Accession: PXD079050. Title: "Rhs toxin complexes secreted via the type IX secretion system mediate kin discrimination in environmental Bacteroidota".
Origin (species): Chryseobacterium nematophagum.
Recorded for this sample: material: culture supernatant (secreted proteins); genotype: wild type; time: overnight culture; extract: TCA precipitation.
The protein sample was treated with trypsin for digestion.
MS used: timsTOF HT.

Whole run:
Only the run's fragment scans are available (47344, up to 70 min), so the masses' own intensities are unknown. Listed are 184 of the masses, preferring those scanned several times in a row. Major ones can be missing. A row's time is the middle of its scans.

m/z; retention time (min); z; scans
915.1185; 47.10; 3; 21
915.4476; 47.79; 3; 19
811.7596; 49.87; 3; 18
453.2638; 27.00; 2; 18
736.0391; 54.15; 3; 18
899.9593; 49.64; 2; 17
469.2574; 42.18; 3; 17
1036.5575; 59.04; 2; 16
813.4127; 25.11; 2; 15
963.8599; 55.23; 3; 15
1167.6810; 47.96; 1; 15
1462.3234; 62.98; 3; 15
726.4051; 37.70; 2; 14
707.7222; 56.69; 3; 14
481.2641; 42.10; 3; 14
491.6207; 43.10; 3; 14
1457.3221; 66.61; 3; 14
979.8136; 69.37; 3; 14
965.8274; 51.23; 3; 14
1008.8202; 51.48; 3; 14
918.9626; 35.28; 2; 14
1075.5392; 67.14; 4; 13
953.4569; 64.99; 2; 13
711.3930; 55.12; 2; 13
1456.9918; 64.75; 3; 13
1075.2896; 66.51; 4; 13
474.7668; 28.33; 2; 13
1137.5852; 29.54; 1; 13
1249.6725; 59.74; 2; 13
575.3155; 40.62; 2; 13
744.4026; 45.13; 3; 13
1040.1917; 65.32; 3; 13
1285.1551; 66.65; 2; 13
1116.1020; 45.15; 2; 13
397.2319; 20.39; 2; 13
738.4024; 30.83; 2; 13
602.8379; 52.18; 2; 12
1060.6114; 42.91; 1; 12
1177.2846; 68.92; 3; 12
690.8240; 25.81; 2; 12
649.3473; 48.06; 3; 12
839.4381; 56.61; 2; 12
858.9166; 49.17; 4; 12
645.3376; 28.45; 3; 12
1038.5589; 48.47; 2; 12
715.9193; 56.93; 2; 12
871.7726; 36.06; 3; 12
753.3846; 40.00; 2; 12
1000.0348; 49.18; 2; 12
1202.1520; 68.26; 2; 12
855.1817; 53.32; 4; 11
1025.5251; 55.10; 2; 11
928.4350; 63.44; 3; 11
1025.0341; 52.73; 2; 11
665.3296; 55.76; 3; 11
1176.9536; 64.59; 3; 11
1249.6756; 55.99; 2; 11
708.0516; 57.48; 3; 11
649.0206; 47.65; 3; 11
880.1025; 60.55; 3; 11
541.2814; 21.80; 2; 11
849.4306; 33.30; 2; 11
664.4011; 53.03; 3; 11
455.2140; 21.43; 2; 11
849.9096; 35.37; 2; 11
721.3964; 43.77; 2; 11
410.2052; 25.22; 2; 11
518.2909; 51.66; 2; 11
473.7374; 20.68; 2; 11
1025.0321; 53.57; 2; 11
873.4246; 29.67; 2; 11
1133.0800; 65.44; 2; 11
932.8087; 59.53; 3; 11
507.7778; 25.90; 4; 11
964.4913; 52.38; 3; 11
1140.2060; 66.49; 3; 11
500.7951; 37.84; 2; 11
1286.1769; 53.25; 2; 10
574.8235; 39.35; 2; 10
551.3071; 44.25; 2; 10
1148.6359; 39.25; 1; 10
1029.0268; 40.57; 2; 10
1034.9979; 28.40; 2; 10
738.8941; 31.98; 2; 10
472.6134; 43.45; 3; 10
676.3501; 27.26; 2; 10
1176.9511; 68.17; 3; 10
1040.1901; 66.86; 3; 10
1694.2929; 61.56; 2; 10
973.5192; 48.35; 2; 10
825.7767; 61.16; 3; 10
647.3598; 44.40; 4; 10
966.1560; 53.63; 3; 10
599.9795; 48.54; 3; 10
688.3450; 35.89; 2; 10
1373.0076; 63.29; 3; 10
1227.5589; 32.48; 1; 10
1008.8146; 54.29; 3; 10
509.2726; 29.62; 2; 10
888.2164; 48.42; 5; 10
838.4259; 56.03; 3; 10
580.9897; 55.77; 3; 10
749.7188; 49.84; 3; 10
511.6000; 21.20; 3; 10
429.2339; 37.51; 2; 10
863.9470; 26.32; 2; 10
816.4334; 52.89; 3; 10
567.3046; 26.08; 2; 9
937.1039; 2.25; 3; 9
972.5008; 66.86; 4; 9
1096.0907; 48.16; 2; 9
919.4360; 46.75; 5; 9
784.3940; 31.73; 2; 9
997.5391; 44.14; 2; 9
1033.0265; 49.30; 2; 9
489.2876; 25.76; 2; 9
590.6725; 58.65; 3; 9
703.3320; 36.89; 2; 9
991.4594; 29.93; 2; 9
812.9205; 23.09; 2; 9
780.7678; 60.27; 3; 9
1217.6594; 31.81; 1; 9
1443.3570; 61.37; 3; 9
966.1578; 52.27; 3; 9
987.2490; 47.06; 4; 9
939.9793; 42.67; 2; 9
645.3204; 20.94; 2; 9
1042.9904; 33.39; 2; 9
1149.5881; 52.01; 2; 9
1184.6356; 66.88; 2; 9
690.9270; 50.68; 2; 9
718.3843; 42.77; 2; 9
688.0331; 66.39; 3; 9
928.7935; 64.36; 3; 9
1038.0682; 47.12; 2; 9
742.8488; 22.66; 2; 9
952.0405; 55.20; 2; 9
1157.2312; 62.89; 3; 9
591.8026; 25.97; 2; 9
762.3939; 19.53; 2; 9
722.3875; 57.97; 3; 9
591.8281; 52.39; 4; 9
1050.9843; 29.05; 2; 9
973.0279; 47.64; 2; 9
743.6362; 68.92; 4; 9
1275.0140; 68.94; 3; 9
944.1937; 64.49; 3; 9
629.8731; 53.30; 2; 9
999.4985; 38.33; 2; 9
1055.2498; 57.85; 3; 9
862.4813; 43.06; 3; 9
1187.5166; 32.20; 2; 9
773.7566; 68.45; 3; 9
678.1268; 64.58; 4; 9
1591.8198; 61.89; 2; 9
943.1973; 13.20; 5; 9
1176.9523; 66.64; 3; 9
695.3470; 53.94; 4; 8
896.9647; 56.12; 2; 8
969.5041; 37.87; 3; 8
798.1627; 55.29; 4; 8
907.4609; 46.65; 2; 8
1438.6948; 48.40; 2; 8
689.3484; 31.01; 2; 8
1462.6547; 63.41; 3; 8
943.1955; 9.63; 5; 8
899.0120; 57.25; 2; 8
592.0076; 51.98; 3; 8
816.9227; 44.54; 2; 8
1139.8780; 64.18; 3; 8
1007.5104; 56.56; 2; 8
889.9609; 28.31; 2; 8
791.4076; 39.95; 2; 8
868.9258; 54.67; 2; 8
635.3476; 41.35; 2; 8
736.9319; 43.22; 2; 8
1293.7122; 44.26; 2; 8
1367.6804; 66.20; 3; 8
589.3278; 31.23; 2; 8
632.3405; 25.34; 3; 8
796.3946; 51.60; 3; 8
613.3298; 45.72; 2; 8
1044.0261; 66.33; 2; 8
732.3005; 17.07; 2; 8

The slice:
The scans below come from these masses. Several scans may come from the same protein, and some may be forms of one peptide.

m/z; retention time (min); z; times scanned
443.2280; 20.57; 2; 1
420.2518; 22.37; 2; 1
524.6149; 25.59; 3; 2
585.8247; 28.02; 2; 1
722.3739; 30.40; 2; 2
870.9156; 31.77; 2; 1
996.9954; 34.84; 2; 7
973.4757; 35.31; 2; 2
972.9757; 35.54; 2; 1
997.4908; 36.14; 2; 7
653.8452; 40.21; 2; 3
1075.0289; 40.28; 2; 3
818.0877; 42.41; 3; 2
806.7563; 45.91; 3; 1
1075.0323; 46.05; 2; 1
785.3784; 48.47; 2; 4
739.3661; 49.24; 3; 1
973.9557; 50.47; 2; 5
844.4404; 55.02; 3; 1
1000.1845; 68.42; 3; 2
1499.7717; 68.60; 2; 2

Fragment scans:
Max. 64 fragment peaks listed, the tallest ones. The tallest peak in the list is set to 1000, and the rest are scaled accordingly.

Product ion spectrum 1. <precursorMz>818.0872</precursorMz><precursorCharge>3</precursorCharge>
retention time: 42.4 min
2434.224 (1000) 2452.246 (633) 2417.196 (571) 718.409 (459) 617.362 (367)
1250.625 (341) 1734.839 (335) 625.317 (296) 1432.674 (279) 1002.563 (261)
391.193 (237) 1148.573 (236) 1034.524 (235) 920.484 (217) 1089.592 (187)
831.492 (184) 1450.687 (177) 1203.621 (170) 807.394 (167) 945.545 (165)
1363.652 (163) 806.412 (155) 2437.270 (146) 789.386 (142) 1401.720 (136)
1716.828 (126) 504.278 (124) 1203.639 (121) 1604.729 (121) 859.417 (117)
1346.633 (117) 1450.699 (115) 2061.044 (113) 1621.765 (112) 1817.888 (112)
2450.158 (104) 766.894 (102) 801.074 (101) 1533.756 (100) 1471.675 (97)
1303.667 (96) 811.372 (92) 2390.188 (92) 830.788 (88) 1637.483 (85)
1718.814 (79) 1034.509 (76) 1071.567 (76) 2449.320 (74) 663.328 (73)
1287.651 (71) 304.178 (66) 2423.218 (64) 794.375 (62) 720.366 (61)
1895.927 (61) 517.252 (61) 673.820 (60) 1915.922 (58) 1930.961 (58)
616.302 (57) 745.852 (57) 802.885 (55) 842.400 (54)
What each peak is:
* 391.193 = y3 +DTR
* 504.278 = y4 +I
* 617.362 = y5 +L
* 718.409 = y6 +T
* 831.492 = y7 +L
* 945.545 = y8 +N
* 1002.563 = y9 +G
* 1089.592 = y10 +S
* 1203.639 = y11 +N
* 766.894 = y14++ +NNT
* 304.178 = b2 +FR
* 720.366 = b6
* 807.394 = b7 +S
* 920.484 = b8 +I
* 1034.524 = b9 +N
* 1148.573 = b10 +N
* 625.317 = b11++ +T
* 1363.652 = b12 +N
* 1450.687 = b13 +S
* 1621.765 = b15 +GN
* 811.372 = b15++
* 1734.839 = b16 +L
* 1071.567 = y10-H2O
* 1287.651 = y12-NH3
* 1401.720 = y13-NH3
* 789.386 = b7-H2O
* 616.302 = b11-H2O++
* 1346.633 = b12-NH3
* 673.820 = b12-NH3++
* 1432.674 = b13-H2O
* 745.852 = b14-NH3++
* 1604.729 = b15-NH3
* 1716.828 = b16-H2O
* 859.417 = b16-NH3++
* 1817.888 = b17-H2O
* 1930.961 = b18-H2O
* 2452.246 = p
Putative peptide: FRLSDTSINNTNSGNLTLIDTR
ID confidence: 0.99
Competing matches: none
From: GEVED domain-containing protein (D1632_14010, A0A3M7L7G9)

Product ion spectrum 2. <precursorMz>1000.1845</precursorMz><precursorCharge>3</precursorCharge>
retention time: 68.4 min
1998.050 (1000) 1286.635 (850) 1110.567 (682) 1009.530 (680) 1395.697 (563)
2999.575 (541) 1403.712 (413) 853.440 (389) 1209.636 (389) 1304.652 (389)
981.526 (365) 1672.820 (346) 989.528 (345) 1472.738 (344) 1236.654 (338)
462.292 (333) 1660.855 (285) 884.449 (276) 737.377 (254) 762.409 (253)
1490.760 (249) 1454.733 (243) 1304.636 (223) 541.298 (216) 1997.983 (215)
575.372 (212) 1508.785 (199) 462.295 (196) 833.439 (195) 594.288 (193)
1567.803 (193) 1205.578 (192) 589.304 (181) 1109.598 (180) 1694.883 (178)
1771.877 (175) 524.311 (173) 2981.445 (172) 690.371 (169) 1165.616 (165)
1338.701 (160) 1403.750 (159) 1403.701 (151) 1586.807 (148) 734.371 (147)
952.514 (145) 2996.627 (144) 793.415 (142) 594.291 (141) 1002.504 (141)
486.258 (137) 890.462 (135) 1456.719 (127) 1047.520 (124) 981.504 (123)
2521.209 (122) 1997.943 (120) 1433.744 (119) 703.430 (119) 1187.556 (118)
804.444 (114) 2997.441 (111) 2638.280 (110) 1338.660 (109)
What each peak is:
* 462.292 = y4
* 575.372 = y5 +L
* 703.430 = y6 +Q
* 981.526 = y8 +DY
* 1110.567 = y9 +E
* 1209.636 = y10 +V
* 1395.697 = y12 +GE
* 1508.785 = y13 +L
* 1694.883 = y15 +VS
* 541.298 = b6
* 884.449 = b10
* 1047.520 = b11 +Y
* 1205.578 = b13 +GT
* 1304.652 = b14 +V
* 1403.712 = b15 +V
* 1490.760 = b16 +S
* 1660.855 = b18 +LG
* 2638.280 = b26
* 1187.556 = b13-H2O
* 1286.635 = b14-H2O
* 1472.738 = b16-H2O
* 1586.807 = b17-NH3
* 1771.877 = b19-H2O
Putative peptide: AIADGLNTGAYGTVVSLGEVEDYQLTITK
ID confidence: 0.99
Competing matches: none
From: GEVED domain-containing protein (D1632_14010, A0A3M7L7G9)
Looks chimeric with: LLVSEGYAGVGVYNLSTGAK [z=2] - b8 833.439, y8 853.440, b9 890.462, y9 952.514, b10 989.528, y10 1009.530, y12 1165.616, y13 1236.654, y17 1672.820

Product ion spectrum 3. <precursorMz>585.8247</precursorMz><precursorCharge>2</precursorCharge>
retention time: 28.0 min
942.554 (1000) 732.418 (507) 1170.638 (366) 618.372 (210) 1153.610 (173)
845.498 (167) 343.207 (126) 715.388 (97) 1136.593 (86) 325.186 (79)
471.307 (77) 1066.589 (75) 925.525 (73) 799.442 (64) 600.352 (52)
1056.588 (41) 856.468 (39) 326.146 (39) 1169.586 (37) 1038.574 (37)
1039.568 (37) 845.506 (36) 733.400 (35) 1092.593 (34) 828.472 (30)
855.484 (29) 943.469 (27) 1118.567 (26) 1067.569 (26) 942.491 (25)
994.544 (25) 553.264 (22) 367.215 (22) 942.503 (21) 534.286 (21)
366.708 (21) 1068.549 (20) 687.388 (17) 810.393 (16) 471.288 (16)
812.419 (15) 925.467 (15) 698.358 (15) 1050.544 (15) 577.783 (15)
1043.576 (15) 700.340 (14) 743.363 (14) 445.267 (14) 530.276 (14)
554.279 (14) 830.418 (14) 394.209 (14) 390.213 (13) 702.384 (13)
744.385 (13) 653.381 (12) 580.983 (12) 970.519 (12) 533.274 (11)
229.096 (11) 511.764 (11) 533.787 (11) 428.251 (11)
What each peak is:
* 343.207 = y3 +PAR
* 471.307 = y4 +K
* 618.372 = y5 +F
* 732.418 = y6 +N
* 366.708 = y6++
* 845.498 = y7 +L
* 942.554 = y8 +P
* 1056.588 = y9 +N
* 229.096 = b2 +NN
* 326.146 = b3 +P
* 553.264 = b5 +LN
* 700.340 = b6 +F
* 715.388 = y6-NH3
* 828.472 = y7-NH3
* 925.525 = y8-NH3
* 1039.568 = y9-NH3
* 1170.638 = p
* 325.186 = int. NPL
* 390.213 = int. NFK
* 600.352 = int. PLNFK
Putative peptide: NNPLNFKPAR
ID confidence: 0.99
Competing matches: none
From: GEVED domain-containing protein (D1632_14010, A0A3M7L7G9)

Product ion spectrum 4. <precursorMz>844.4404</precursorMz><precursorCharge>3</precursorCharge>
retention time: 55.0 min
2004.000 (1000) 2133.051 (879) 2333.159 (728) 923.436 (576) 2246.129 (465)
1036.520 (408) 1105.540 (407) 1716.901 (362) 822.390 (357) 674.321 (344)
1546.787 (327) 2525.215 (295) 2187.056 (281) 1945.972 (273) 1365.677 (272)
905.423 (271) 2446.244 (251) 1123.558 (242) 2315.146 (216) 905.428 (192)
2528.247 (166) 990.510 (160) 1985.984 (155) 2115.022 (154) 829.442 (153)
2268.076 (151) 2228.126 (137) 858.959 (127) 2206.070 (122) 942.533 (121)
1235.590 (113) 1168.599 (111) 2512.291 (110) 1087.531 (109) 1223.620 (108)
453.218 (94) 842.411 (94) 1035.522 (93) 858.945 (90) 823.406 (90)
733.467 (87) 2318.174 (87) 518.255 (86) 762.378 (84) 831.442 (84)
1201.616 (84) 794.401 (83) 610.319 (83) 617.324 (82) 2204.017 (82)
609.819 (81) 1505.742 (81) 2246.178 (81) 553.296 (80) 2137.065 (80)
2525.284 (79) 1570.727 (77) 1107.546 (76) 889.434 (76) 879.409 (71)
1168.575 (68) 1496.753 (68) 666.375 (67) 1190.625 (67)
What each peak is:
* 518.255 = y4
* 617.324 = y5 +V
* 889.434 = y8 +NSA
* 1235.590 = y12
* 2206.070 = y22
* 733.467 = b8
* 2228.126 = b23
Putative peptide: LVLPGPGVTISDFTSGTNSAVVDER
ID confidence: 0.90
Competing matches: none
From: GEVED domain-containing protein (D1632_14010, A0A3M7L7G9)
Looks chimeric with: FREAGNFTISLEGTEGLFSNGQAIYLYDKK [z=4] - y4 553.296, b7 822.390, y6 829.442, b8 923.436, y7 942.533, b9 1036.520, b10 1123.558, b12 1365.677, y13 1546.787, y15 1716.901, y18 2004.000, y19 2133.051, y20 2246.129, y21 2333.159, y22 2446.244

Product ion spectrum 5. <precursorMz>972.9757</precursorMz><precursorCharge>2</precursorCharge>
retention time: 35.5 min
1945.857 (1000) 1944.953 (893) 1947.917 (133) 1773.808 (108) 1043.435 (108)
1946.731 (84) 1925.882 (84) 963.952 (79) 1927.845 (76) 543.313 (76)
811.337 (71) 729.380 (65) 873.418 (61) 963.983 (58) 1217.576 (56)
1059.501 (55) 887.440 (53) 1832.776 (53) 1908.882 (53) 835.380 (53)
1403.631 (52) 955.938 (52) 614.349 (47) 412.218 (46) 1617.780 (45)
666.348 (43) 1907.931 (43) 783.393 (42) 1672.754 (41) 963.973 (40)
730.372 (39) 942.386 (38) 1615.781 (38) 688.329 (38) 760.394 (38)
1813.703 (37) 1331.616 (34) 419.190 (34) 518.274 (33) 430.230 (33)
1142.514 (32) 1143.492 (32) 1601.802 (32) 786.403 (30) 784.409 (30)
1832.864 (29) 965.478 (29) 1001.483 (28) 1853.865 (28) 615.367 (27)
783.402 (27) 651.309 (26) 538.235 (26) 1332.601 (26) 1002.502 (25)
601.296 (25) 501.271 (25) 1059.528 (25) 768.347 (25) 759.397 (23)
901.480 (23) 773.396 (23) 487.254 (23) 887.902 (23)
What each peak is:
* 419.190 = y3 +DER
* 759.397 = y7
* 1331.616 = y14
* 430.230 = b5
* 543.313 = b6 +L
* 614.349 = b7 +A
* 729.380 = b8 +D
* 786.403 = b9 +G
* 887.440 = b10 +T
* 1001.483 = b12 +GG
* 412.218 = b5-H2O
* 963.983 = p-H2O++
* 1944.953 = p
Putative peptide: ISGATLADGTGGANGALVDER
ID confidence: 0.90
Competing matches: none
From: GEVED domain-containing protein (D1632_14010, A0A3M7L7G9)

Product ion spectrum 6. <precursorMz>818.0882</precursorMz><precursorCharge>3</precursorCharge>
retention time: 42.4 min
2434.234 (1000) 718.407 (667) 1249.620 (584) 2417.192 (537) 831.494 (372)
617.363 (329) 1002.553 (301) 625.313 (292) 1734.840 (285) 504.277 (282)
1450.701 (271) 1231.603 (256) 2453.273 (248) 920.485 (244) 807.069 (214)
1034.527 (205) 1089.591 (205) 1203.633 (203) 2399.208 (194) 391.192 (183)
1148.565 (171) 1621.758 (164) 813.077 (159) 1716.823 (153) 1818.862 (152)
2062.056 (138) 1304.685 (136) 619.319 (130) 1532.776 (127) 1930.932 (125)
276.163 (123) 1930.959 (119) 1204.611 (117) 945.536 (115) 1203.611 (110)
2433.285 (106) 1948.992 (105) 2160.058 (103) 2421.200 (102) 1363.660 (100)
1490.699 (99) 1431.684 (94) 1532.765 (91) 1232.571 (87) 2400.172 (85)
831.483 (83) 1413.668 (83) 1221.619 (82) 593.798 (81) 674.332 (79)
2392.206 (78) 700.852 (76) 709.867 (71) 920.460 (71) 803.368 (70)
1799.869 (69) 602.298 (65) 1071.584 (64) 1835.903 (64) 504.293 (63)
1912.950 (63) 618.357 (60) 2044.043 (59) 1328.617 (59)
The same precursor as scan 1 and at about the same time. Shared peaks include that scan's y4, y5, y6, y7, y8, y9, y10 and y11.
What each peak is:
* 276.163 = y2 +TR
* 391.192 = y3 +D
* 504.277 = y4 +I
* 617.363 = y5 +L
* 718.407 = y6 +T
* 831.494 = y7 +L
* 945.536 = y8 +N
* 1002.553 = y9 +G
* 1089.591 = y10 +S
* 1203.633 = y11 +N
* 1304.685 = y12 +T
* 709.867 = y13++ +N
* 1532.765 = y14 +N
* 504.293 = b4
* 619.319 = b5 +D
* 920.485 = b8 +TSI
* 1034.527 = b9 +N
* 1148.565 = b10 +N
* 1249.620 = b11 +T
* 625.313 = b11++
* 1363.660 = b12 +N
* 1450.701 = b13 +S
* 1621.758 = b15 +GN
* 1734.840 = b16 +L
* 1835.903 = b17 +T
* 1948.992 = b18 +L
* 2062.056 = b19 +I
* 1071.584 = y10-H2O
* 700.852 = y13-H2O++
* 602.298 = b5-NH3
* 1231.603 = b11-H2O
* 1490.699 = b14-NH3
* 1716.823 = b16-H2O
* 1818.862 = b17-NH3
* 1930.959 = b18-H2O
* 2044.043 = b19-H2O
* 2160.058 = b20-NH3
* 1221.619 = a11
Putative peptide: FRLSDTSINNTNSGNLTLIDTR
ID confidence: 0.99
Competing matches: none
From: GEVED domain-containing protein (D1632_14010, A0A3M7L7G9)

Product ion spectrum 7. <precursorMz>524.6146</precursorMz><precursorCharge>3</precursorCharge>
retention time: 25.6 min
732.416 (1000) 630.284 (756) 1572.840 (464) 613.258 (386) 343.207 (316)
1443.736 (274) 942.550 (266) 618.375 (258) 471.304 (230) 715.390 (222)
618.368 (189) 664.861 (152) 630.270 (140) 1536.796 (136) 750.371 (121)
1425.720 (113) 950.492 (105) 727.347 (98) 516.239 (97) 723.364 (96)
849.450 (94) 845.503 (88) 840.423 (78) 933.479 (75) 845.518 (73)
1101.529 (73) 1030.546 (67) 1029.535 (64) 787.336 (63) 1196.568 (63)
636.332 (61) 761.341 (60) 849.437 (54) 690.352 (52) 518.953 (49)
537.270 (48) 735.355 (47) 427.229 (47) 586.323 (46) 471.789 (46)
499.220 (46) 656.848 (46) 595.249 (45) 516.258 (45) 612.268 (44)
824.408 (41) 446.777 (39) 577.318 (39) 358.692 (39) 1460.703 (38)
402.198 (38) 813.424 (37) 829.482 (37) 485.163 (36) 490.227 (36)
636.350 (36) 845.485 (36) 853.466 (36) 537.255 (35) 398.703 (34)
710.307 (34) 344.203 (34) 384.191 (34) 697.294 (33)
Against scan 3, the neutral mass is about 401.19 Da heavier. The peaks in common include that scan's y3, y4, y5, y6, y7 and y8. Shifted by that mass: that scan's b2 to 630.284 (b6 here), b3 to 727.347 (b7 here), b6 to 1101.529 (b10 here).
What each peak is:
* 343.207 = y3 +PAR
* 471.304 = y4 +K
* 618.375 = y5 +F
* 732.416 = y6 +N
* 845.503 = y7 +L
* 942.550 = y8 +P
* 471.789 = y8++
* 636.350 = y11++ +TNN
* 664.861 = y12++ +G
* 1443.736 = y13 +D
* 402.198 = b4
* 516.239 = b5 +N
* 630.284 = b6 +N
* 727.347 = b7 +P
* 840.423 = b8 +L
* 1101.529 = b10 +NF
* 715.390 = y6-NH3
* 577.318 = y10-NH3++
* 1425.720 = y13-H2O
* 384.191 = b4-H2O
* 499.220 = b5-NH3
* 612.268 = b6-H2O
* 613.258 = b6-NH3
* 710.307 = b7-NH3
* 690.352 = b13-H2O++
Putative peptide: KDGTNNPLNFKPAR
ID confidence: 0.99
Competing matches: none
From: GEVED domain-containing protein (D1632_14010, A0A3M7L7G9)

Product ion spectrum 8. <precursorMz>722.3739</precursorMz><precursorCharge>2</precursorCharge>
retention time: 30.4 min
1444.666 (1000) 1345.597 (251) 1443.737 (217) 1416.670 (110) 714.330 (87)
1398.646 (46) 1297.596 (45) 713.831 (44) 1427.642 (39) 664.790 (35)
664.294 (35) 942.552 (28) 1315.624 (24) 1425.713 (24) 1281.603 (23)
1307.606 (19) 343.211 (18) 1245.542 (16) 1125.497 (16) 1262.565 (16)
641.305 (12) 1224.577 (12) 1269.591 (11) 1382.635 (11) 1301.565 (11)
What each peak is:
* 343.211 = y3 +PAR
* 942.552 = y8
* 1443.737 = p
Putative peptide: DGTNNPLNFKPAR
ID confidence: 0.60
Competing matches: another sequence or form (0.40)
From: GEVED domain-containing protein (D1632_14010, A0A3M7L7G9), if the peptide is right

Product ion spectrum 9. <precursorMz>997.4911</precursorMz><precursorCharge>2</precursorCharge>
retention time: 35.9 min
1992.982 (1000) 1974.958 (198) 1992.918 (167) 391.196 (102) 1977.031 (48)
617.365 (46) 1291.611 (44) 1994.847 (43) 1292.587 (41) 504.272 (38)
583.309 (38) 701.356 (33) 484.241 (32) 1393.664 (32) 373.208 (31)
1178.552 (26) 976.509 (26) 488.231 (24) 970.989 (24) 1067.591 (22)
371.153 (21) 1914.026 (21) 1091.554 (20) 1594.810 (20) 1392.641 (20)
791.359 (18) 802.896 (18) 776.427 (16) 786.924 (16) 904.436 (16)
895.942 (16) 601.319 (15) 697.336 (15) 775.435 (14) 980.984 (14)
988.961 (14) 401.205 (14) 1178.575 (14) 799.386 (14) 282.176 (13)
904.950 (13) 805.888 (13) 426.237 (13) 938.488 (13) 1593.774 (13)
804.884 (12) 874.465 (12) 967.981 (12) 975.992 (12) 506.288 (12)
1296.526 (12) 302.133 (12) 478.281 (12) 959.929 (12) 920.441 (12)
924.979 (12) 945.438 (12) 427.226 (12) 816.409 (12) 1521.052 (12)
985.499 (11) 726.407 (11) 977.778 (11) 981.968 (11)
What each peak is:
* 391.196 = y3 +DTR
* 504.272 = y4 +I
* 617.365 = y5 +L
* 775.435 = y7 +GT
* 976.509 = y9 +SN
* 1091.554 = y10 +N[+0.9840]
* 1178.575 = y11 +S
* 1292.587 = y12 +N
* 1393.664 = y13 +T
* 697.336 = y13++
* 1593.774 = y15 +SL
* 904.436 = y17++ +DV
* 302.133 = b3 +VSD
* 401.205 = b4 +V
* 488.231 = b5 +S
* 601.319 = b6 +L
* 816.409 = b8 +TN
* 583.309 = b6-H2O
* 799.386 = b8-NH3
* 373.208 = a4
* 988.961 = p-NH3++
Putative peptide: VSDVSLTNSN[+0.9840]SNGTLIDTR
ID confidence: 0.80
Competing matches: VSDVSLTNSNSN[+0.9840]GTLIDTR (0.15)
Too few site-determining ions to place the modification firmly.
From: GEVED domain-containing protein (D1632_14010, A0A3M7L7G9)

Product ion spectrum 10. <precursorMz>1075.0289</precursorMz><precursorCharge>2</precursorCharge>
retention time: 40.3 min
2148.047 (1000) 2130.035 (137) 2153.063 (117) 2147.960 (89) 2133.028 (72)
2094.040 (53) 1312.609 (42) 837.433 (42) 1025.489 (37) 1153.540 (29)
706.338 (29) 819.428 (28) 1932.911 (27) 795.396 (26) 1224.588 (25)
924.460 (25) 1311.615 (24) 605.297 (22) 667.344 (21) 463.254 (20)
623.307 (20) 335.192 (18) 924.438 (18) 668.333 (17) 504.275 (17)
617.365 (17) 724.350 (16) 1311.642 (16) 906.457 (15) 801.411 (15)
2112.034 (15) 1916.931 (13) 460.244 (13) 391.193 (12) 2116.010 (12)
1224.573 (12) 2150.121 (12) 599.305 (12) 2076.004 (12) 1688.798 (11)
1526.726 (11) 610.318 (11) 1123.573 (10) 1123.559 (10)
What each peak is:
* 335.192 = y3 +STK
* 463.254 = y4 +Q
* 610.318 = y5 +F
* 667.344 = y6 +G
* 795.396 = y7 +Q
* 924.438 = y8 +E
* 1025.489 = y9 +T
* 1153.540 = y10 +Q
* 1311.615 = y12 +SA
* 1688.798 = y15 +YTL
* 460.244 = b5
* 623.307 = b6 +Y
* 724.350 = b7 +T
* 837.433 = b8 +L
* 924.460 = b9 +S
* 1123.559 = b11 +AQ
* 1224.588 = b12 +T
* 605.297 = b6-H2O
* 706.338 = b7-H2O
* 819.428 = b8-H2O
* 906.457 = b9-H2O
* 2148.047 = p
* 1312.609 = y12 13C
Putative peptide: LTSGTYTLSAQTEQGFQSTK selected as M+1
ID confidence: 0.90
Competing matches: none
From: T9SS C-terminal target domain-containing protein (D1632_11970, A0A3M7L6I6)

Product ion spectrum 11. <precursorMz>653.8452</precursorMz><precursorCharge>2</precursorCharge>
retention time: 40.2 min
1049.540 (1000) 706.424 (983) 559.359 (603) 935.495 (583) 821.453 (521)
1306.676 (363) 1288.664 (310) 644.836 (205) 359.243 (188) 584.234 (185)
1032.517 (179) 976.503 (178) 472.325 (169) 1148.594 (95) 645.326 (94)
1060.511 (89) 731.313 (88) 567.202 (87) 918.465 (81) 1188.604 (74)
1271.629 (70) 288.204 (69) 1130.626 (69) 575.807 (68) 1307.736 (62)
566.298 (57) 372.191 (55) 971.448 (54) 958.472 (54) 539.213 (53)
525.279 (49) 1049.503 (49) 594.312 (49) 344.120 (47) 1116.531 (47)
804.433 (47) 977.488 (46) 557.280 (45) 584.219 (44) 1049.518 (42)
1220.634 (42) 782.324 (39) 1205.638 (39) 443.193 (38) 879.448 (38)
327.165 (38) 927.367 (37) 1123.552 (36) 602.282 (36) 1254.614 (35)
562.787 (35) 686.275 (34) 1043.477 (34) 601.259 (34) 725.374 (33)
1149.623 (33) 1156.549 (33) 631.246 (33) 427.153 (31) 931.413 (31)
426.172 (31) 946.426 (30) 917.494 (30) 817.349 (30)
What each peak is:
* 288.204 = y2 +LR
* 359.243 = y3 +A
* 472.325 = y4 +I
* 559.359 = y5 +S
* 706.424 = y6 +F
* 821.453 = y7 +D
* 935.495 = y8 +N
* 1049.540 = y9 +N
* 525.279 = y9++
* 1148.594 = y10 +V
* 1205.638 = y11 +G
* 372.191 = b4
* 601.259 = b6 +ND
* 804.433 = y7-NH3
* 917.494 = y8-H2O
* 918.465 = y8-NH3
* 1032.517 = y9-NH3
* 566.298 = y10-NH3++
* 1188.604 = y11-NH3
* 594.312 = y11-H2O++
* 584.234 = b6-NH3
* 817.349 = b8-H2O
* 931.413 = b9-NH3
* 644.836 = p-H2O++
* 645.326 = p-NH3++
* 1306.676 = p
* 344.120 = int. NND
* 443.193 = int. VNND
Putative peptide: TGVNNDFSIALR
ID confidence: 0.99
Competing matches: none
From: GEVED domain-containing protein (D1632_14010, A0A3M7L7G9)

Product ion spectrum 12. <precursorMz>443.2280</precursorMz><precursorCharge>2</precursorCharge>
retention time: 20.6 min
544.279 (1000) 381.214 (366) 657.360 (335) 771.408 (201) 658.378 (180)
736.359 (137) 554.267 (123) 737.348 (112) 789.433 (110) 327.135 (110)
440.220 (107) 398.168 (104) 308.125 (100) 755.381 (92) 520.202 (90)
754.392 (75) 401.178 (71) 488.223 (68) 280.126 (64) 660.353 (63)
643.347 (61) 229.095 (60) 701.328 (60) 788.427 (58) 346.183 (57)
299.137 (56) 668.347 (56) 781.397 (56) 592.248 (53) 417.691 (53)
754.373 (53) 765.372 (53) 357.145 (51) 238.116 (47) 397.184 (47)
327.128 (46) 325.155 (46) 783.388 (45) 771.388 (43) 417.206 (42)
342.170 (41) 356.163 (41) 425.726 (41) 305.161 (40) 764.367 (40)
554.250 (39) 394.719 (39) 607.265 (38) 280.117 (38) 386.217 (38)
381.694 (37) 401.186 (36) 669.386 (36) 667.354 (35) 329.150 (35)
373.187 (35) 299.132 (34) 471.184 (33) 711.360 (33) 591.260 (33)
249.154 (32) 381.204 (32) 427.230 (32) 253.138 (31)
What each peak is:
* 381.214 = y3 +YAK
* 544.279 = y4 +Y
* 657.360 = y5 +I
* 771.408 = y6 +N
* 229.095 = b2 +NN
* 754.373 = y6-NH3
* 325.155 = b3-NH3
* 488.223 = b4-NH3
* 440.220 = int. IYY
Putative peptide: NNIYYAK
ID confidence: 0.95
Competing matches: none
From: GEVED domain-containing protein (D1632_14010, A0A3M7L7G9)

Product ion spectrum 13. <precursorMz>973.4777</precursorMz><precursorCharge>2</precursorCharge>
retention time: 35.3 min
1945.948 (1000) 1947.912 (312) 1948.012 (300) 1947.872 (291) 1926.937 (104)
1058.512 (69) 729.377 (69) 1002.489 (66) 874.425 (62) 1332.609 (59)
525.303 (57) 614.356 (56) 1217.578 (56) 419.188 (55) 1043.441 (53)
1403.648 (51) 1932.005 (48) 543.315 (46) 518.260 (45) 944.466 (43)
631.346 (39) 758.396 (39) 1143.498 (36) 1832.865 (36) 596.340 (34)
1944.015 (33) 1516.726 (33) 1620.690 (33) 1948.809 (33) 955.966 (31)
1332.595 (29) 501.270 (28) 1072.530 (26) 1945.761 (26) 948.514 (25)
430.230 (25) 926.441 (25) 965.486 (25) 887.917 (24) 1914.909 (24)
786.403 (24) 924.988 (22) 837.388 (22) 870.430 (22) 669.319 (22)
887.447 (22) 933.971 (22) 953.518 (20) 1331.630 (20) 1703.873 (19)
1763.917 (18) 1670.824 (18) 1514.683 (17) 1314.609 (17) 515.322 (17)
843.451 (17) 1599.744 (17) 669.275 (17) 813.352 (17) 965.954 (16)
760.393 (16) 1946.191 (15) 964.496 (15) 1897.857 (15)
Compared with scan 5, the neutral mass is about 1.00 Da heavier. Shared peaks include that scan's b5, b6, b7, b8, b9, b10 and y3. Shifted by that mass: scan 5's y14 to 1332.609.
What each peak is:
* 419.188 = y3 +DER
* 518.260 = y4 +V
* 631.346 = y5 +L
* 874.425 = y8 +N[+0.9840]GA
* 1002.489 = y10 +GA
* 1217.578 = y13 +GTG
* 1332.609 = y14 +D
* 1403.648 = y15 +A
* 1516.726 = y16 +L
* 1832.865 = y20
* 430.230 = b5
* 543.315 = b6 +L
* 614.356 = b7 +A
* 729.377 = b8 +D
* 786.403 = b9 +G
* 887.447 = b10 +T
* 944.466 = b11 +G
* 1072.530 = b13 +GA
* 1314.609 = y14-H2O
* 1599.744 = y17-H2O
* 1670.824 = y18-H2O
* 525.303 = b6-H2O
* 596.340 = b7-H2O
* 515.322 = a6
* 1945.948 = p
Putative peptide: ISGATLADGTGGAN[+0.9840]GALVDER
ID confidence: 0.65
Competing matches: another sequence or form (0.35)
From: GEVED domain-containing protein (D1632_14010, A0A3M7L7G9), if the peptide is right

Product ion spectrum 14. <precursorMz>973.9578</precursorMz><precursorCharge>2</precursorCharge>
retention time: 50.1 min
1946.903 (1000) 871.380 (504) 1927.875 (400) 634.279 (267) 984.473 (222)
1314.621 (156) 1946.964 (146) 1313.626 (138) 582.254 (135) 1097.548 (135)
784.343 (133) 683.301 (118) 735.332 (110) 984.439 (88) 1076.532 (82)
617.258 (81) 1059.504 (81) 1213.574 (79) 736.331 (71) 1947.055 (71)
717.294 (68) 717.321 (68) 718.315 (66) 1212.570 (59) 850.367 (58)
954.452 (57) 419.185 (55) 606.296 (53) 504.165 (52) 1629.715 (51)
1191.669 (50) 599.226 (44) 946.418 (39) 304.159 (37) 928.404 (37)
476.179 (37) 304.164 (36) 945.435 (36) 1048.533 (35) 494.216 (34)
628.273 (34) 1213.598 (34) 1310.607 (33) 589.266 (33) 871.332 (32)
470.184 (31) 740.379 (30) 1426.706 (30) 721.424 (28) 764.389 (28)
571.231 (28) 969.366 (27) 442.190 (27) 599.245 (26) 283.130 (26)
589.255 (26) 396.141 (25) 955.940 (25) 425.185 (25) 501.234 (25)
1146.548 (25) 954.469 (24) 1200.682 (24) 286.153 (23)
What each peak is:
* 304.164 = y2 +ER
* 419.185 = y3 +D
* 582.254 = y4 +Y
* 683.301 = y5 +T
* 784.343 = y6 +T
* 871.380 = y7 +S
* 984.473 = y8 +L
* 1097.548 = y9 +L
* 1212.570 = y10 +D
* 1313.626 = y11 +T
* 1426.706 = y12 +L
* 634.279 = b6
* 735.332 = b7 +T
* 850.367 = b8 +D
* 1076.532 = b10 +LL
* 286.153 = y2-H2O
* 504.165 = b5-NH3
* 617.258 = b6-NH3
* 717.321 = b7-H2O
* 718.315 = b7-NH3
* 945.435 = b9-H2O
* 946.418 = b9-NH3
* 1059.504 = b10-NH3
* 1146.548 = b11-NH3
* 1048.533 = a10
* 1946.903 = p
* 736.331 = b7 13C
* 1213.574 = y10 13C
* 1314.621 = y11 13C
Putative peptide: FSDGNLTDLLSTTYDER
ID confidence: 0.99
Competing matches: none
From: GEVED domain-containing protein (D1632_14010, A0A3M7L7G9)

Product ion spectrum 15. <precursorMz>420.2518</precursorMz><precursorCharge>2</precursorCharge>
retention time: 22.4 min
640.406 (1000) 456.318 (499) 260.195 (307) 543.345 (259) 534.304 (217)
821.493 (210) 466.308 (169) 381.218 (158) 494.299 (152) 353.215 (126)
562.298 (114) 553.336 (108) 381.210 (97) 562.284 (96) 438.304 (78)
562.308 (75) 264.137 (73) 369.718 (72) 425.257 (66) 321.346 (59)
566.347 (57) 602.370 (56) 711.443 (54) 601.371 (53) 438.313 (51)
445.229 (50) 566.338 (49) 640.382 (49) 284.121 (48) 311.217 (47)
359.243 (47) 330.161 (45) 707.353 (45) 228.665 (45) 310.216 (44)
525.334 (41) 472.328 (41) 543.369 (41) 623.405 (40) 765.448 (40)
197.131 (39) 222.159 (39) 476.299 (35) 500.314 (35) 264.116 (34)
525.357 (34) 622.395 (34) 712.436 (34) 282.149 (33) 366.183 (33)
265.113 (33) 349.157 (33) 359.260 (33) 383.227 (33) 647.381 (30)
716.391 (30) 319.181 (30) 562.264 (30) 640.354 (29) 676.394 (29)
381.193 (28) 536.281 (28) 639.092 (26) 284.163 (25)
What each peak is:
* 260.195 = y2 +LK
* 359.260 = y3 +V
* 456.318 = y4 +P
* 228.665 = y4++
* 543.345 = y5 +S
* 640.406 = y6 +P
* 711.443 = y7 +A
* 525.334 = y5-H2O
* 622.395 = y6-H2O
* 366.183 = b4-H2O
* 562.298 = b6-H2O
* 197.131 = int. PV
* 284.163 = int. SPV
* 310.216 = int. PVL
* 381.210 = int. PSPV
* 494.299 = int. PSPVL
Putative peptide: QAPSPVLK
ID confidence: 0.99
Competing matches: none
From: GEVED domain-containing protein (D1632_14010, A0A3M7L7G9)

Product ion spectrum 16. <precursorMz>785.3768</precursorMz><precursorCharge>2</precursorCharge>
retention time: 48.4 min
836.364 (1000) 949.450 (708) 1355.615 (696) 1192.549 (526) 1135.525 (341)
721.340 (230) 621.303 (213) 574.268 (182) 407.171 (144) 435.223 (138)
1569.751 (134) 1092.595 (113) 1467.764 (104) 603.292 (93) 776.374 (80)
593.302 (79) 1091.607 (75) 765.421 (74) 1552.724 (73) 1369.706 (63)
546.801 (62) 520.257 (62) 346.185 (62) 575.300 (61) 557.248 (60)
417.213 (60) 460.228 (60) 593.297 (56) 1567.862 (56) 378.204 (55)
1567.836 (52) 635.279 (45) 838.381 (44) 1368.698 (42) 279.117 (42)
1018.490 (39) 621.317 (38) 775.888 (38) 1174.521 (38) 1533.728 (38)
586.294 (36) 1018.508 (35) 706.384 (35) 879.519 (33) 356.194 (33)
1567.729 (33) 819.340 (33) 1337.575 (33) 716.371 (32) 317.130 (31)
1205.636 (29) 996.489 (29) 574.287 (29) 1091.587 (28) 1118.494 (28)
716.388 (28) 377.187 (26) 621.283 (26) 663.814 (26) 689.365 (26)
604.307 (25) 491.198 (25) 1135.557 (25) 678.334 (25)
What each peak is:
* 346.185 = y3 +NGR
* 460.228 = y4 +N
* 574.268 = y5 +N
* 721.340 = y6 +F
* 836.364 = y7 +D
* 949.450 = y8 +I
* 1135.525 = y9 +W
* 1192.549 = y10 +G
* 1355.615 = y11 +Y
* 378.204 = b3 +TLY
* 435.223 = b4 +G
* 621.303 = b5 +W
* 996.489 = b8 +IDF
* 557.248 = y5-NH3
* 819.340 = y7-NH3
* 1118.494 = y9-NH3
* 417.213 = b4-H2O
* 603.292 = b5-H2O
* 716.371 = b6-H2O
* 776.374 = p-H2O++
* 1569.751 = p
* 407.171 = int. YGW
* 520.257 = int. LYGW
Putative peptide: TLYGWIDFNNNGR
ID confidence: 0.99
Competing matches: none
From: GEVED domain-containing protein (D1632_14010, A0A3M7L7G9)

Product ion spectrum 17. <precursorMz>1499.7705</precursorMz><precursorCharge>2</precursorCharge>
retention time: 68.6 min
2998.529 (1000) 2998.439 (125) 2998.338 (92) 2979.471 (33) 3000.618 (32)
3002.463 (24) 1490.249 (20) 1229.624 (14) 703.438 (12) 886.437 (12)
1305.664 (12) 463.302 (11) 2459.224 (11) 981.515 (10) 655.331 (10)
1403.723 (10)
The same neutral mass as scan 2, at another charge and at about the same time. Recurring here: scan 2's b15, y6 and y8.
What each peak is:
* 703.438 = y6
* 981.515 = y8 +DY
* 1229.624 = y23++
* 1403.723 = b15
* 1305.664 = y25-H2O++
* 2998.529 = p
Putative peptide: AIADGLNTGAYGTVVSLGEVEDYQLTITK
ID confidence: 0.60
Competing matches: another sequence or form (0.40)
From: GEVED domain-containing protein (D1632_14010, A0A3M7L7G9), if the peptide is right

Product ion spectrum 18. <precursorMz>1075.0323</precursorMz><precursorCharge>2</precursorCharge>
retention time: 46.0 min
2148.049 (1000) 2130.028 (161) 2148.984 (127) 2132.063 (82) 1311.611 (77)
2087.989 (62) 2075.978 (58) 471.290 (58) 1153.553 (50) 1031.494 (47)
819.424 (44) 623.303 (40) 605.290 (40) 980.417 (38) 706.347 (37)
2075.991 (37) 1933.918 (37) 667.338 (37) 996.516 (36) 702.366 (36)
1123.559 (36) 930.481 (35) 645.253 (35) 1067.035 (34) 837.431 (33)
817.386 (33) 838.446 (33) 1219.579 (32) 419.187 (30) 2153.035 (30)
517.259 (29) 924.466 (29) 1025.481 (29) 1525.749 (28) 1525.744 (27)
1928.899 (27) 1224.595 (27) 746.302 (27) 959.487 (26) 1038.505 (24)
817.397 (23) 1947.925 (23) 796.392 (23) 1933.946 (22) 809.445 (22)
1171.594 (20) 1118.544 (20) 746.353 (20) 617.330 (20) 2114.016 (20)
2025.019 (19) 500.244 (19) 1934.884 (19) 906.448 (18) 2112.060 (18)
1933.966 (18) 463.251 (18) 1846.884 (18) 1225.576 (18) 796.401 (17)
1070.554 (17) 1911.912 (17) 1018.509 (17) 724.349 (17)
What each peak is:
* 463.251 = y4
* 667.338 = y6 +GF
* 1025.481 = y9 +TEQ
* 1153.553 = y10 +Q
* 1311.611 = y12 +SA
* 1525.749 = y14 +TL
* 1846.884 = y17 +GTY
* 1933.918 = y18 +S
* 623.303 = b6
* 724.349 = b7 +T
* 837.431 = b8 +L
* 924.466 = b9 +S
* 1123.559 = b11 +AQ
* 1224.595 = b12 +T
* 605.290 = b6-H2O
* 706.347 = b7-H2O
* 819.424 = b8-H2O
* 906.448 = b9-H2O
* 2148.049 = p
Putative peptide: LTSGTYTLSAQTEQGFQSTK selected as M+1
ID confidence: 0.90
Competing matches: none
From: T9SS C-terminal target domain-containing protein (D1632_11970, A0A3M7L6I6)

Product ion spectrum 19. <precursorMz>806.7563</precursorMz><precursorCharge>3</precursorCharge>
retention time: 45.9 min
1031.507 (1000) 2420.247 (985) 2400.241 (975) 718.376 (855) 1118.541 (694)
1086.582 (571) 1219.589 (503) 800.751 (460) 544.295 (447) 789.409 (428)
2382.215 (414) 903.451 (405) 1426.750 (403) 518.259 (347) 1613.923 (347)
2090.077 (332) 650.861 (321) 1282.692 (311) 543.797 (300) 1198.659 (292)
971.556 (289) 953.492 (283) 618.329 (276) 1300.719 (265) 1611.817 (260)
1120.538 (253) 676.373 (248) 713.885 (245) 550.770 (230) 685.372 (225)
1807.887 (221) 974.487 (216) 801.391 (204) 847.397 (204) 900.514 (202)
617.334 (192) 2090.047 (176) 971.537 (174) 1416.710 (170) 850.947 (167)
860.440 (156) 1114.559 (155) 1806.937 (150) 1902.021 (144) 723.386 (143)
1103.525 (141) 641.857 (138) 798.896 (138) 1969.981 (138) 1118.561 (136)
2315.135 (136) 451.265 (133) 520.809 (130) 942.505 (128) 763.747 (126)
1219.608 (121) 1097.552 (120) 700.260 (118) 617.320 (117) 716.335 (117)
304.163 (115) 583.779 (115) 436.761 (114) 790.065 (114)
What each peak is:
* 304.163 = y2 +ER
* 518.259 = y4 +VD
* 617.320 = y5 +V
* 718.376 = y6 +T
* 789.409 = y7 +A
* 903.451 = y8 +N
* 974.487 = y9 +A
* 1031.507 = y10 +G
* 1118.541 = y11 +S
* 1219.589 = y12 +T
* 900.514 = b8
* 971.556 = b9 +A
* 1086.582 = b10 +D
* 543.797 = b10++
* 1300.719 = b12 +LT
* 650.861 = b12++
* 850.947 = b17++
* 550.770 = y11-H2O++
* 1282.692 = b12-H2O
* 641.857 = b12-H2O++
* 685.372 = b13-H2O++
* 1426.750 = b14-H2O
* 713.885 = b14-H2O++
* 1611.817 = b16-H2O
* 942.505 = b19-NH3++
* 800.751 = p-H2O+++
Putative peptide: LRISDTTLADLTSGANATVVDER
ID confidence: 0.99
Competing matches: none
From: GEVED domain-containing protein (D1632_14010, A0A3M7L7G9)

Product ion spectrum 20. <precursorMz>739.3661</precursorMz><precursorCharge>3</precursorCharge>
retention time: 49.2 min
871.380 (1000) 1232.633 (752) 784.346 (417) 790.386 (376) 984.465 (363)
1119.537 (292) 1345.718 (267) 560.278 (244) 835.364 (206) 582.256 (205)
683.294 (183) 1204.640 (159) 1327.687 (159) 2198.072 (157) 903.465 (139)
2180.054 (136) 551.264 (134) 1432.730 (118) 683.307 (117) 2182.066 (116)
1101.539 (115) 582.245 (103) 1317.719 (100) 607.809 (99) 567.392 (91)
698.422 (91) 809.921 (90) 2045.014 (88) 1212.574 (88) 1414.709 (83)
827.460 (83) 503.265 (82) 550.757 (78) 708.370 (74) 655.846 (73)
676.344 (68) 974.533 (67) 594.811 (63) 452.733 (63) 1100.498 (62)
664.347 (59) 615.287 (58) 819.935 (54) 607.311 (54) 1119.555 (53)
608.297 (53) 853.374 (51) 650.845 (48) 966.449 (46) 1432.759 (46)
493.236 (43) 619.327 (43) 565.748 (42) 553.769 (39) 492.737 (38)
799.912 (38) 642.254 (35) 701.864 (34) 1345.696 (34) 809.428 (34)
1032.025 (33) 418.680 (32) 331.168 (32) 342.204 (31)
Relative to scan 14, this peptide measures about 269.18 Da heavier. Recurring here: that scan's y4, y5, y6, y7, y8 and y10. Shifted by that mass: scan 14's b6 to 903.465 (b8 here), b8 to 1119.537 (b10 here), b10 to 1345.718 (b12 here).
What each peak is:
* 582.256 = y4
* 683.294 = y5 +T
* 784.346 = y6 +T
* 871.380 = y7 +S
* 984.465 = y8 +L
* 492.737 = y8++
* 1212.574 = y10 +DL
* 619.327 = b5
* 676.344 = b6 +G
* 790.386 = b7 +N
* 903.465 = b8 +L
* 1119.537 = b10 +TD
* 560.278 = b10++
* 1232.633 = b11 +L
* 1345.718 = b12 +L
* 1432.730 = b13 +S
* 853.374 = y7-H2O
* 966.449 = y8-H2O
* 1101.539 = b10-H2O
* 551.264 = b10-H2O++
* 607.809 = b11-H2O++
* 608.297 = b11-NH3++
* 1327.687 = b12-H2O
* 664.347 = b12-H2O++
* 1414.709 = b13-H2O
* 708.370 = b13-NH3++
* 1204.640 = a11
* 1317.719 = a12
* 342.204 = int. DLL
* 493.236 = y8++ 13C
Putative peptide: LRFSDGNLTDLLSTTYDER
ID confidence: 0.99
Competing matches: none
From: GEVED domain-containing protein (D1632_14010, A0A3M7L7G9)

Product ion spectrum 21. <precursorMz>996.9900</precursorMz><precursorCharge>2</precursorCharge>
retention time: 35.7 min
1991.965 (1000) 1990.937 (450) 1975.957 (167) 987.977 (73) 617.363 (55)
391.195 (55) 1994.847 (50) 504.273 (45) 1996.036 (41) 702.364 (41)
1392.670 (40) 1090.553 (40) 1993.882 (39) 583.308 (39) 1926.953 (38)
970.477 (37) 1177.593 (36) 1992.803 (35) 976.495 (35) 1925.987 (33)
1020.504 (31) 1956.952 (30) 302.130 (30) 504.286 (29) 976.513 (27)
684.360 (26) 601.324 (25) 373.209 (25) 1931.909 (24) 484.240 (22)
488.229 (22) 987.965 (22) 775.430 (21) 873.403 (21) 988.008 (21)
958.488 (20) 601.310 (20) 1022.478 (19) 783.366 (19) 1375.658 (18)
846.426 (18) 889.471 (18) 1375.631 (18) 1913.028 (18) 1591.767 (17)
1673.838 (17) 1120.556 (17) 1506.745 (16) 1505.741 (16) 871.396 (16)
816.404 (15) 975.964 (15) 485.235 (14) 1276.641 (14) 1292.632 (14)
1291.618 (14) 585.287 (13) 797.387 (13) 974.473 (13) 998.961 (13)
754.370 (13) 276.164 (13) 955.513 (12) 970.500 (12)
What each peak is:
* 276.164 = y2 +TR
* 391.195 = y3 +D
* 504.273 = y4 +I
* 617.363 = y5 +L
* 775.430 = y7 +GT
* 889.471 = y8 +N
* 976.513 = y9 +S
* 1090.553 = y10 +N
* 1177.593 = y11 +S
* 1291.618 = y12 +N
* 1392.670 = y13 +T
* 1505.741 = y14 +L
* 846.426 = y16++ +VS
* 302.130 = b3 +VSD
* 488.229 = b5 +VS
* 601.324 = b6 +L
* 702.364 = b7 +T
* 816.404 = b8 +N
* 958.488 = y9-H2O
* 1375.631 = y13-NH3
* 1673.838 = y16-H2O
* 583.308 = b6-H2O
* 684.360 = b7-H2O
* 987.977 = p-H2O++
* 1506.745 = y14 13C
Putative peptide: VSDVSLTNSNSNGTLIDTR
ID confidence: 0.99
Competing matches: none
From: GEVED domain-containing protein (D1632_14010, A0A3M7L7G9)

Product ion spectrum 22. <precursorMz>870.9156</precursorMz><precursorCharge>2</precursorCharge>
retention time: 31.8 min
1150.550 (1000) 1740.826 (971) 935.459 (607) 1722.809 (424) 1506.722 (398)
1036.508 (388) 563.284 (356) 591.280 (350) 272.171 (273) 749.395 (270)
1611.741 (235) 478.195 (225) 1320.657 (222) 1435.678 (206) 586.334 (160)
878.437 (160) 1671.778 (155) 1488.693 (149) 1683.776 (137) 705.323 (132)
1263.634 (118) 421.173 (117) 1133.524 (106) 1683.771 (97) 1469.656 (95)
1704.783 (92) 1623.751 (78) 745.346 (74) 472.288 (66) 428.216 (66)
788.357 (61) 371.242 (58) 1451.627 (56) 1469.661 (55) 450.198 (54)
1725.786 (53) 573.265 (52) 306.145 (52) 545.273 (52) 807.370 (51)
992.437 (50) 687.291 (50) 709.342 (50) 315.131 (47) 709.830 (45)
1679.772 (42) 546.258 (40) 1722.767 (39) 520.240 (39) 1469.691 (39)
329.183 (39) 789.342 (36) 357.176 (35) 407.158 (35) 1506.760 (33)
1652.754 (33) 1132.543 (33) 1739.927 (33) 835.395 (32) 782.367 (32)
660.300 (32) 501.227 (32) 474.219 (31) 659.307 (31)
What each peak is:
* 272.171 = y2 +PR
* 371.242 = y3 +V
* 472.288 = y4 +T
* 586.334 = y5 +N
* 749.395 = y6 +Y
* 878.437 = y7 +E
* 935.459 = y8 +G
* 1036.508 = y9 +T
* 1150.550 = y10 +N
* 1263.634 = y11 +I
* 1320.657 = y12 +G
* 1435.678 = y13 +D
* 1506.722 = y14 +A
* 835.395 = y15++ +Y
* 306.145 = b3 +AYA
* 421.173 = b4 +D
* 478.195 = b5 +G
* 591.280 = b6 +I
* 705.323 = b7 +N
* 992.437 = b10 +TGE
* 1469.656 = b14
* 1132.543 = y10-H2O
* 1133.524 = y10-NH3
* 709.342 = y13-H2O++
* 709.830 = y13-NH3++
* 745.346 = y14-NH3++
* 1652.754 = y15-NH3
* 573.265 = b6-H2O
* 788.357 = b8-H2O
* 789.342 = b8-NH3
* 450.198 = a5
* 563.284 = a6
* 1740.826 = p
* 329.183 = int. INT
* 357.176 = int. ADGI
* 407.158 = int. EYN
Putative peptide: AYADGINTGEYNTVPR
ID confidence: 0.99
Competing matches: none
From: GEVED domain-containing protein (D1632_14010, A0A3M7L7G9)

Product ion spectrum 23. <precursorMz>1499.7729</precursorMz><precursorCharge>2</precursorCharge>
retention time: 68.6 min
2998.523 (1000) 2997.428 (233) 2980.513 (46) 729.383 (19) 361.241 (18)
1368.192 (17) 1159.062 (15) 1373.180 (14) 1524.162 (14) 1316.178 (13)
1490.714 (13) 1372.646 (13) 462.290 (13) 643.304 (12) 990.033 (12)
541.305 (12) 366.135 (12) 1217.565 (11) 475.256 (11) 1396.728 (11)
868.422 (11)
What each peak is:
* 361.241 = y3 +ITK
* 462.290 = y4 +T
* 541.305 = b6
* 2998.523 = p
Putative peptide: AIADGLNTGAYGTVVSLGEVEDYQLTITK
ID confidence: 0.60
Competing matches: another sequence or form (0.40)
From: GEVED domain-containing protein (D1632_14010, A0A3M7L7G9), if the peptide is right

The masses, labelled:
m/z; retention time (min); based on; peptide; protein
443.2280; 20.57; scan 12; NNIYYAK; GEVED domain-containing protein (A0A3M7L7G9)
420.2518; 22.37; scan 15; QAPSPVLK; GEVED domain-containing protein (A0A3M7L7G9)
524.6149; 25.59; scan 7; KDGTNNPLNFKPAR; GEVED domain-containing protein (A0A3M7L7G9)
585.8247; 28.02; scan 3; NNPLNFKPAR; GEVED domain-containing protein (A0A3M7L7G9)
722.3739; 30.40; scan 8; DGTNNPLNFKPAR (uncertain); GEVED domain-containing protein (A0A3M7L7G9), if the peptide is right
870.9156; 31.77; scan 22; AYADGINTGEYNTVPR; GEVED domain-containing protein (A0A3M7L7G9)
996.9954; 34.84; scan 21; VSDVSLTNSNSNGTLIDTR; GEVED domain-containing protein (A0A3M7L7G9)
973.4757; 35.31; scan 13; ISGATLADGTGGAN[+0.9840]GALVDER (uncertain); GEVED domain-containing protein (A0A3M7L7G9), if the peptide is right
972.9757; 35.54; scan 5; ISGATLADGTGGANGALVDER; GEVED domain-containing protein (A0A3M7L7G9)
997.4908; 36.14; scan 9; VSDVSLTNSN[+0.9840]SNGTLIDTR (site uncertain); GEVED domain-containing protein (A0A3M7L7G9)
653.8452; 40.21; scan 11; TGVNNDFSIALR; GEVED domain-containing protein (A0A3M7L7G9)
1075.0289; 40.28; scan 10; LTSGTYTLSAQTEQGFQSTK selected as M+1; T9SS C-terminal target domain-containing protein (A0A3M7L6I6)
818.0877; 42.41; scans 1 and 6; FRLSDTSINNTNSGNLTLIDTR; GEVED domain-containing protein (A0A3M7L7G9)
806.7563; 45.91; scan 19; LRISDTTLADLTSGANATVVDER; GEVED domain-containing protein (A0A3M7L7G9)
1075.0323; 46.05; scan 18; LTSGTYTLSAQTEQGFQSTK selected as M+1; T9SS C-terminal target domain-containing protein (A0A3M7L6I6)
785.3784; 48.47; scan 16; TLYGWIDFNNNGR; GEVED domain-containing protein (A0A3M7L7G9)
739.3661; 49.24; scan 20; LRFSDGNLTDLLSTTYDER; GEVED domain-containing protein (A0A3M7L7G9)
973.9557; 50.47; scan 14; FSDGNLTDLLSTTYDER; GEVED domain-containing protein (A0A3M7L7G9)
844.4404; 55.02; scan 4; LVLPGPGVTISDFTSGTNSAVVDER; GEVED domain-containing protein (A0A3M7L7G9)
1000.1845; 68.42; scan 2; AIADGLNTGAYGTVVSLGEVEDYQLTITK; GEVED domain-containing protein (A0A3M7L7G9)
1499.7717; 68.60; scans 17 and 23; AIADGLNTGAYGTVVSLGEVEDYQLTITK (uncertain); GEVED domain-containing protein (A0A3M7L7G9), if the peptide is right

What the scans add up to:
- Scans 1, 2, 3, 4, 5, 6, 7, 9, 11, 12, 14, 15, 16, 19, 20, 21 and 22: 15 peptides of GEVED domain-containing protein (D1632_14010, A0A3M7L7G9). These scans cover residues 408-426, 461-474, 524-535, 598-651, 792-813, 862-869, 911-917, 929-941, 984-1006, 1180-1200 and 1376-1410 of its 1961 residues. Scans 8, 13, 17 and 23 may belong here too.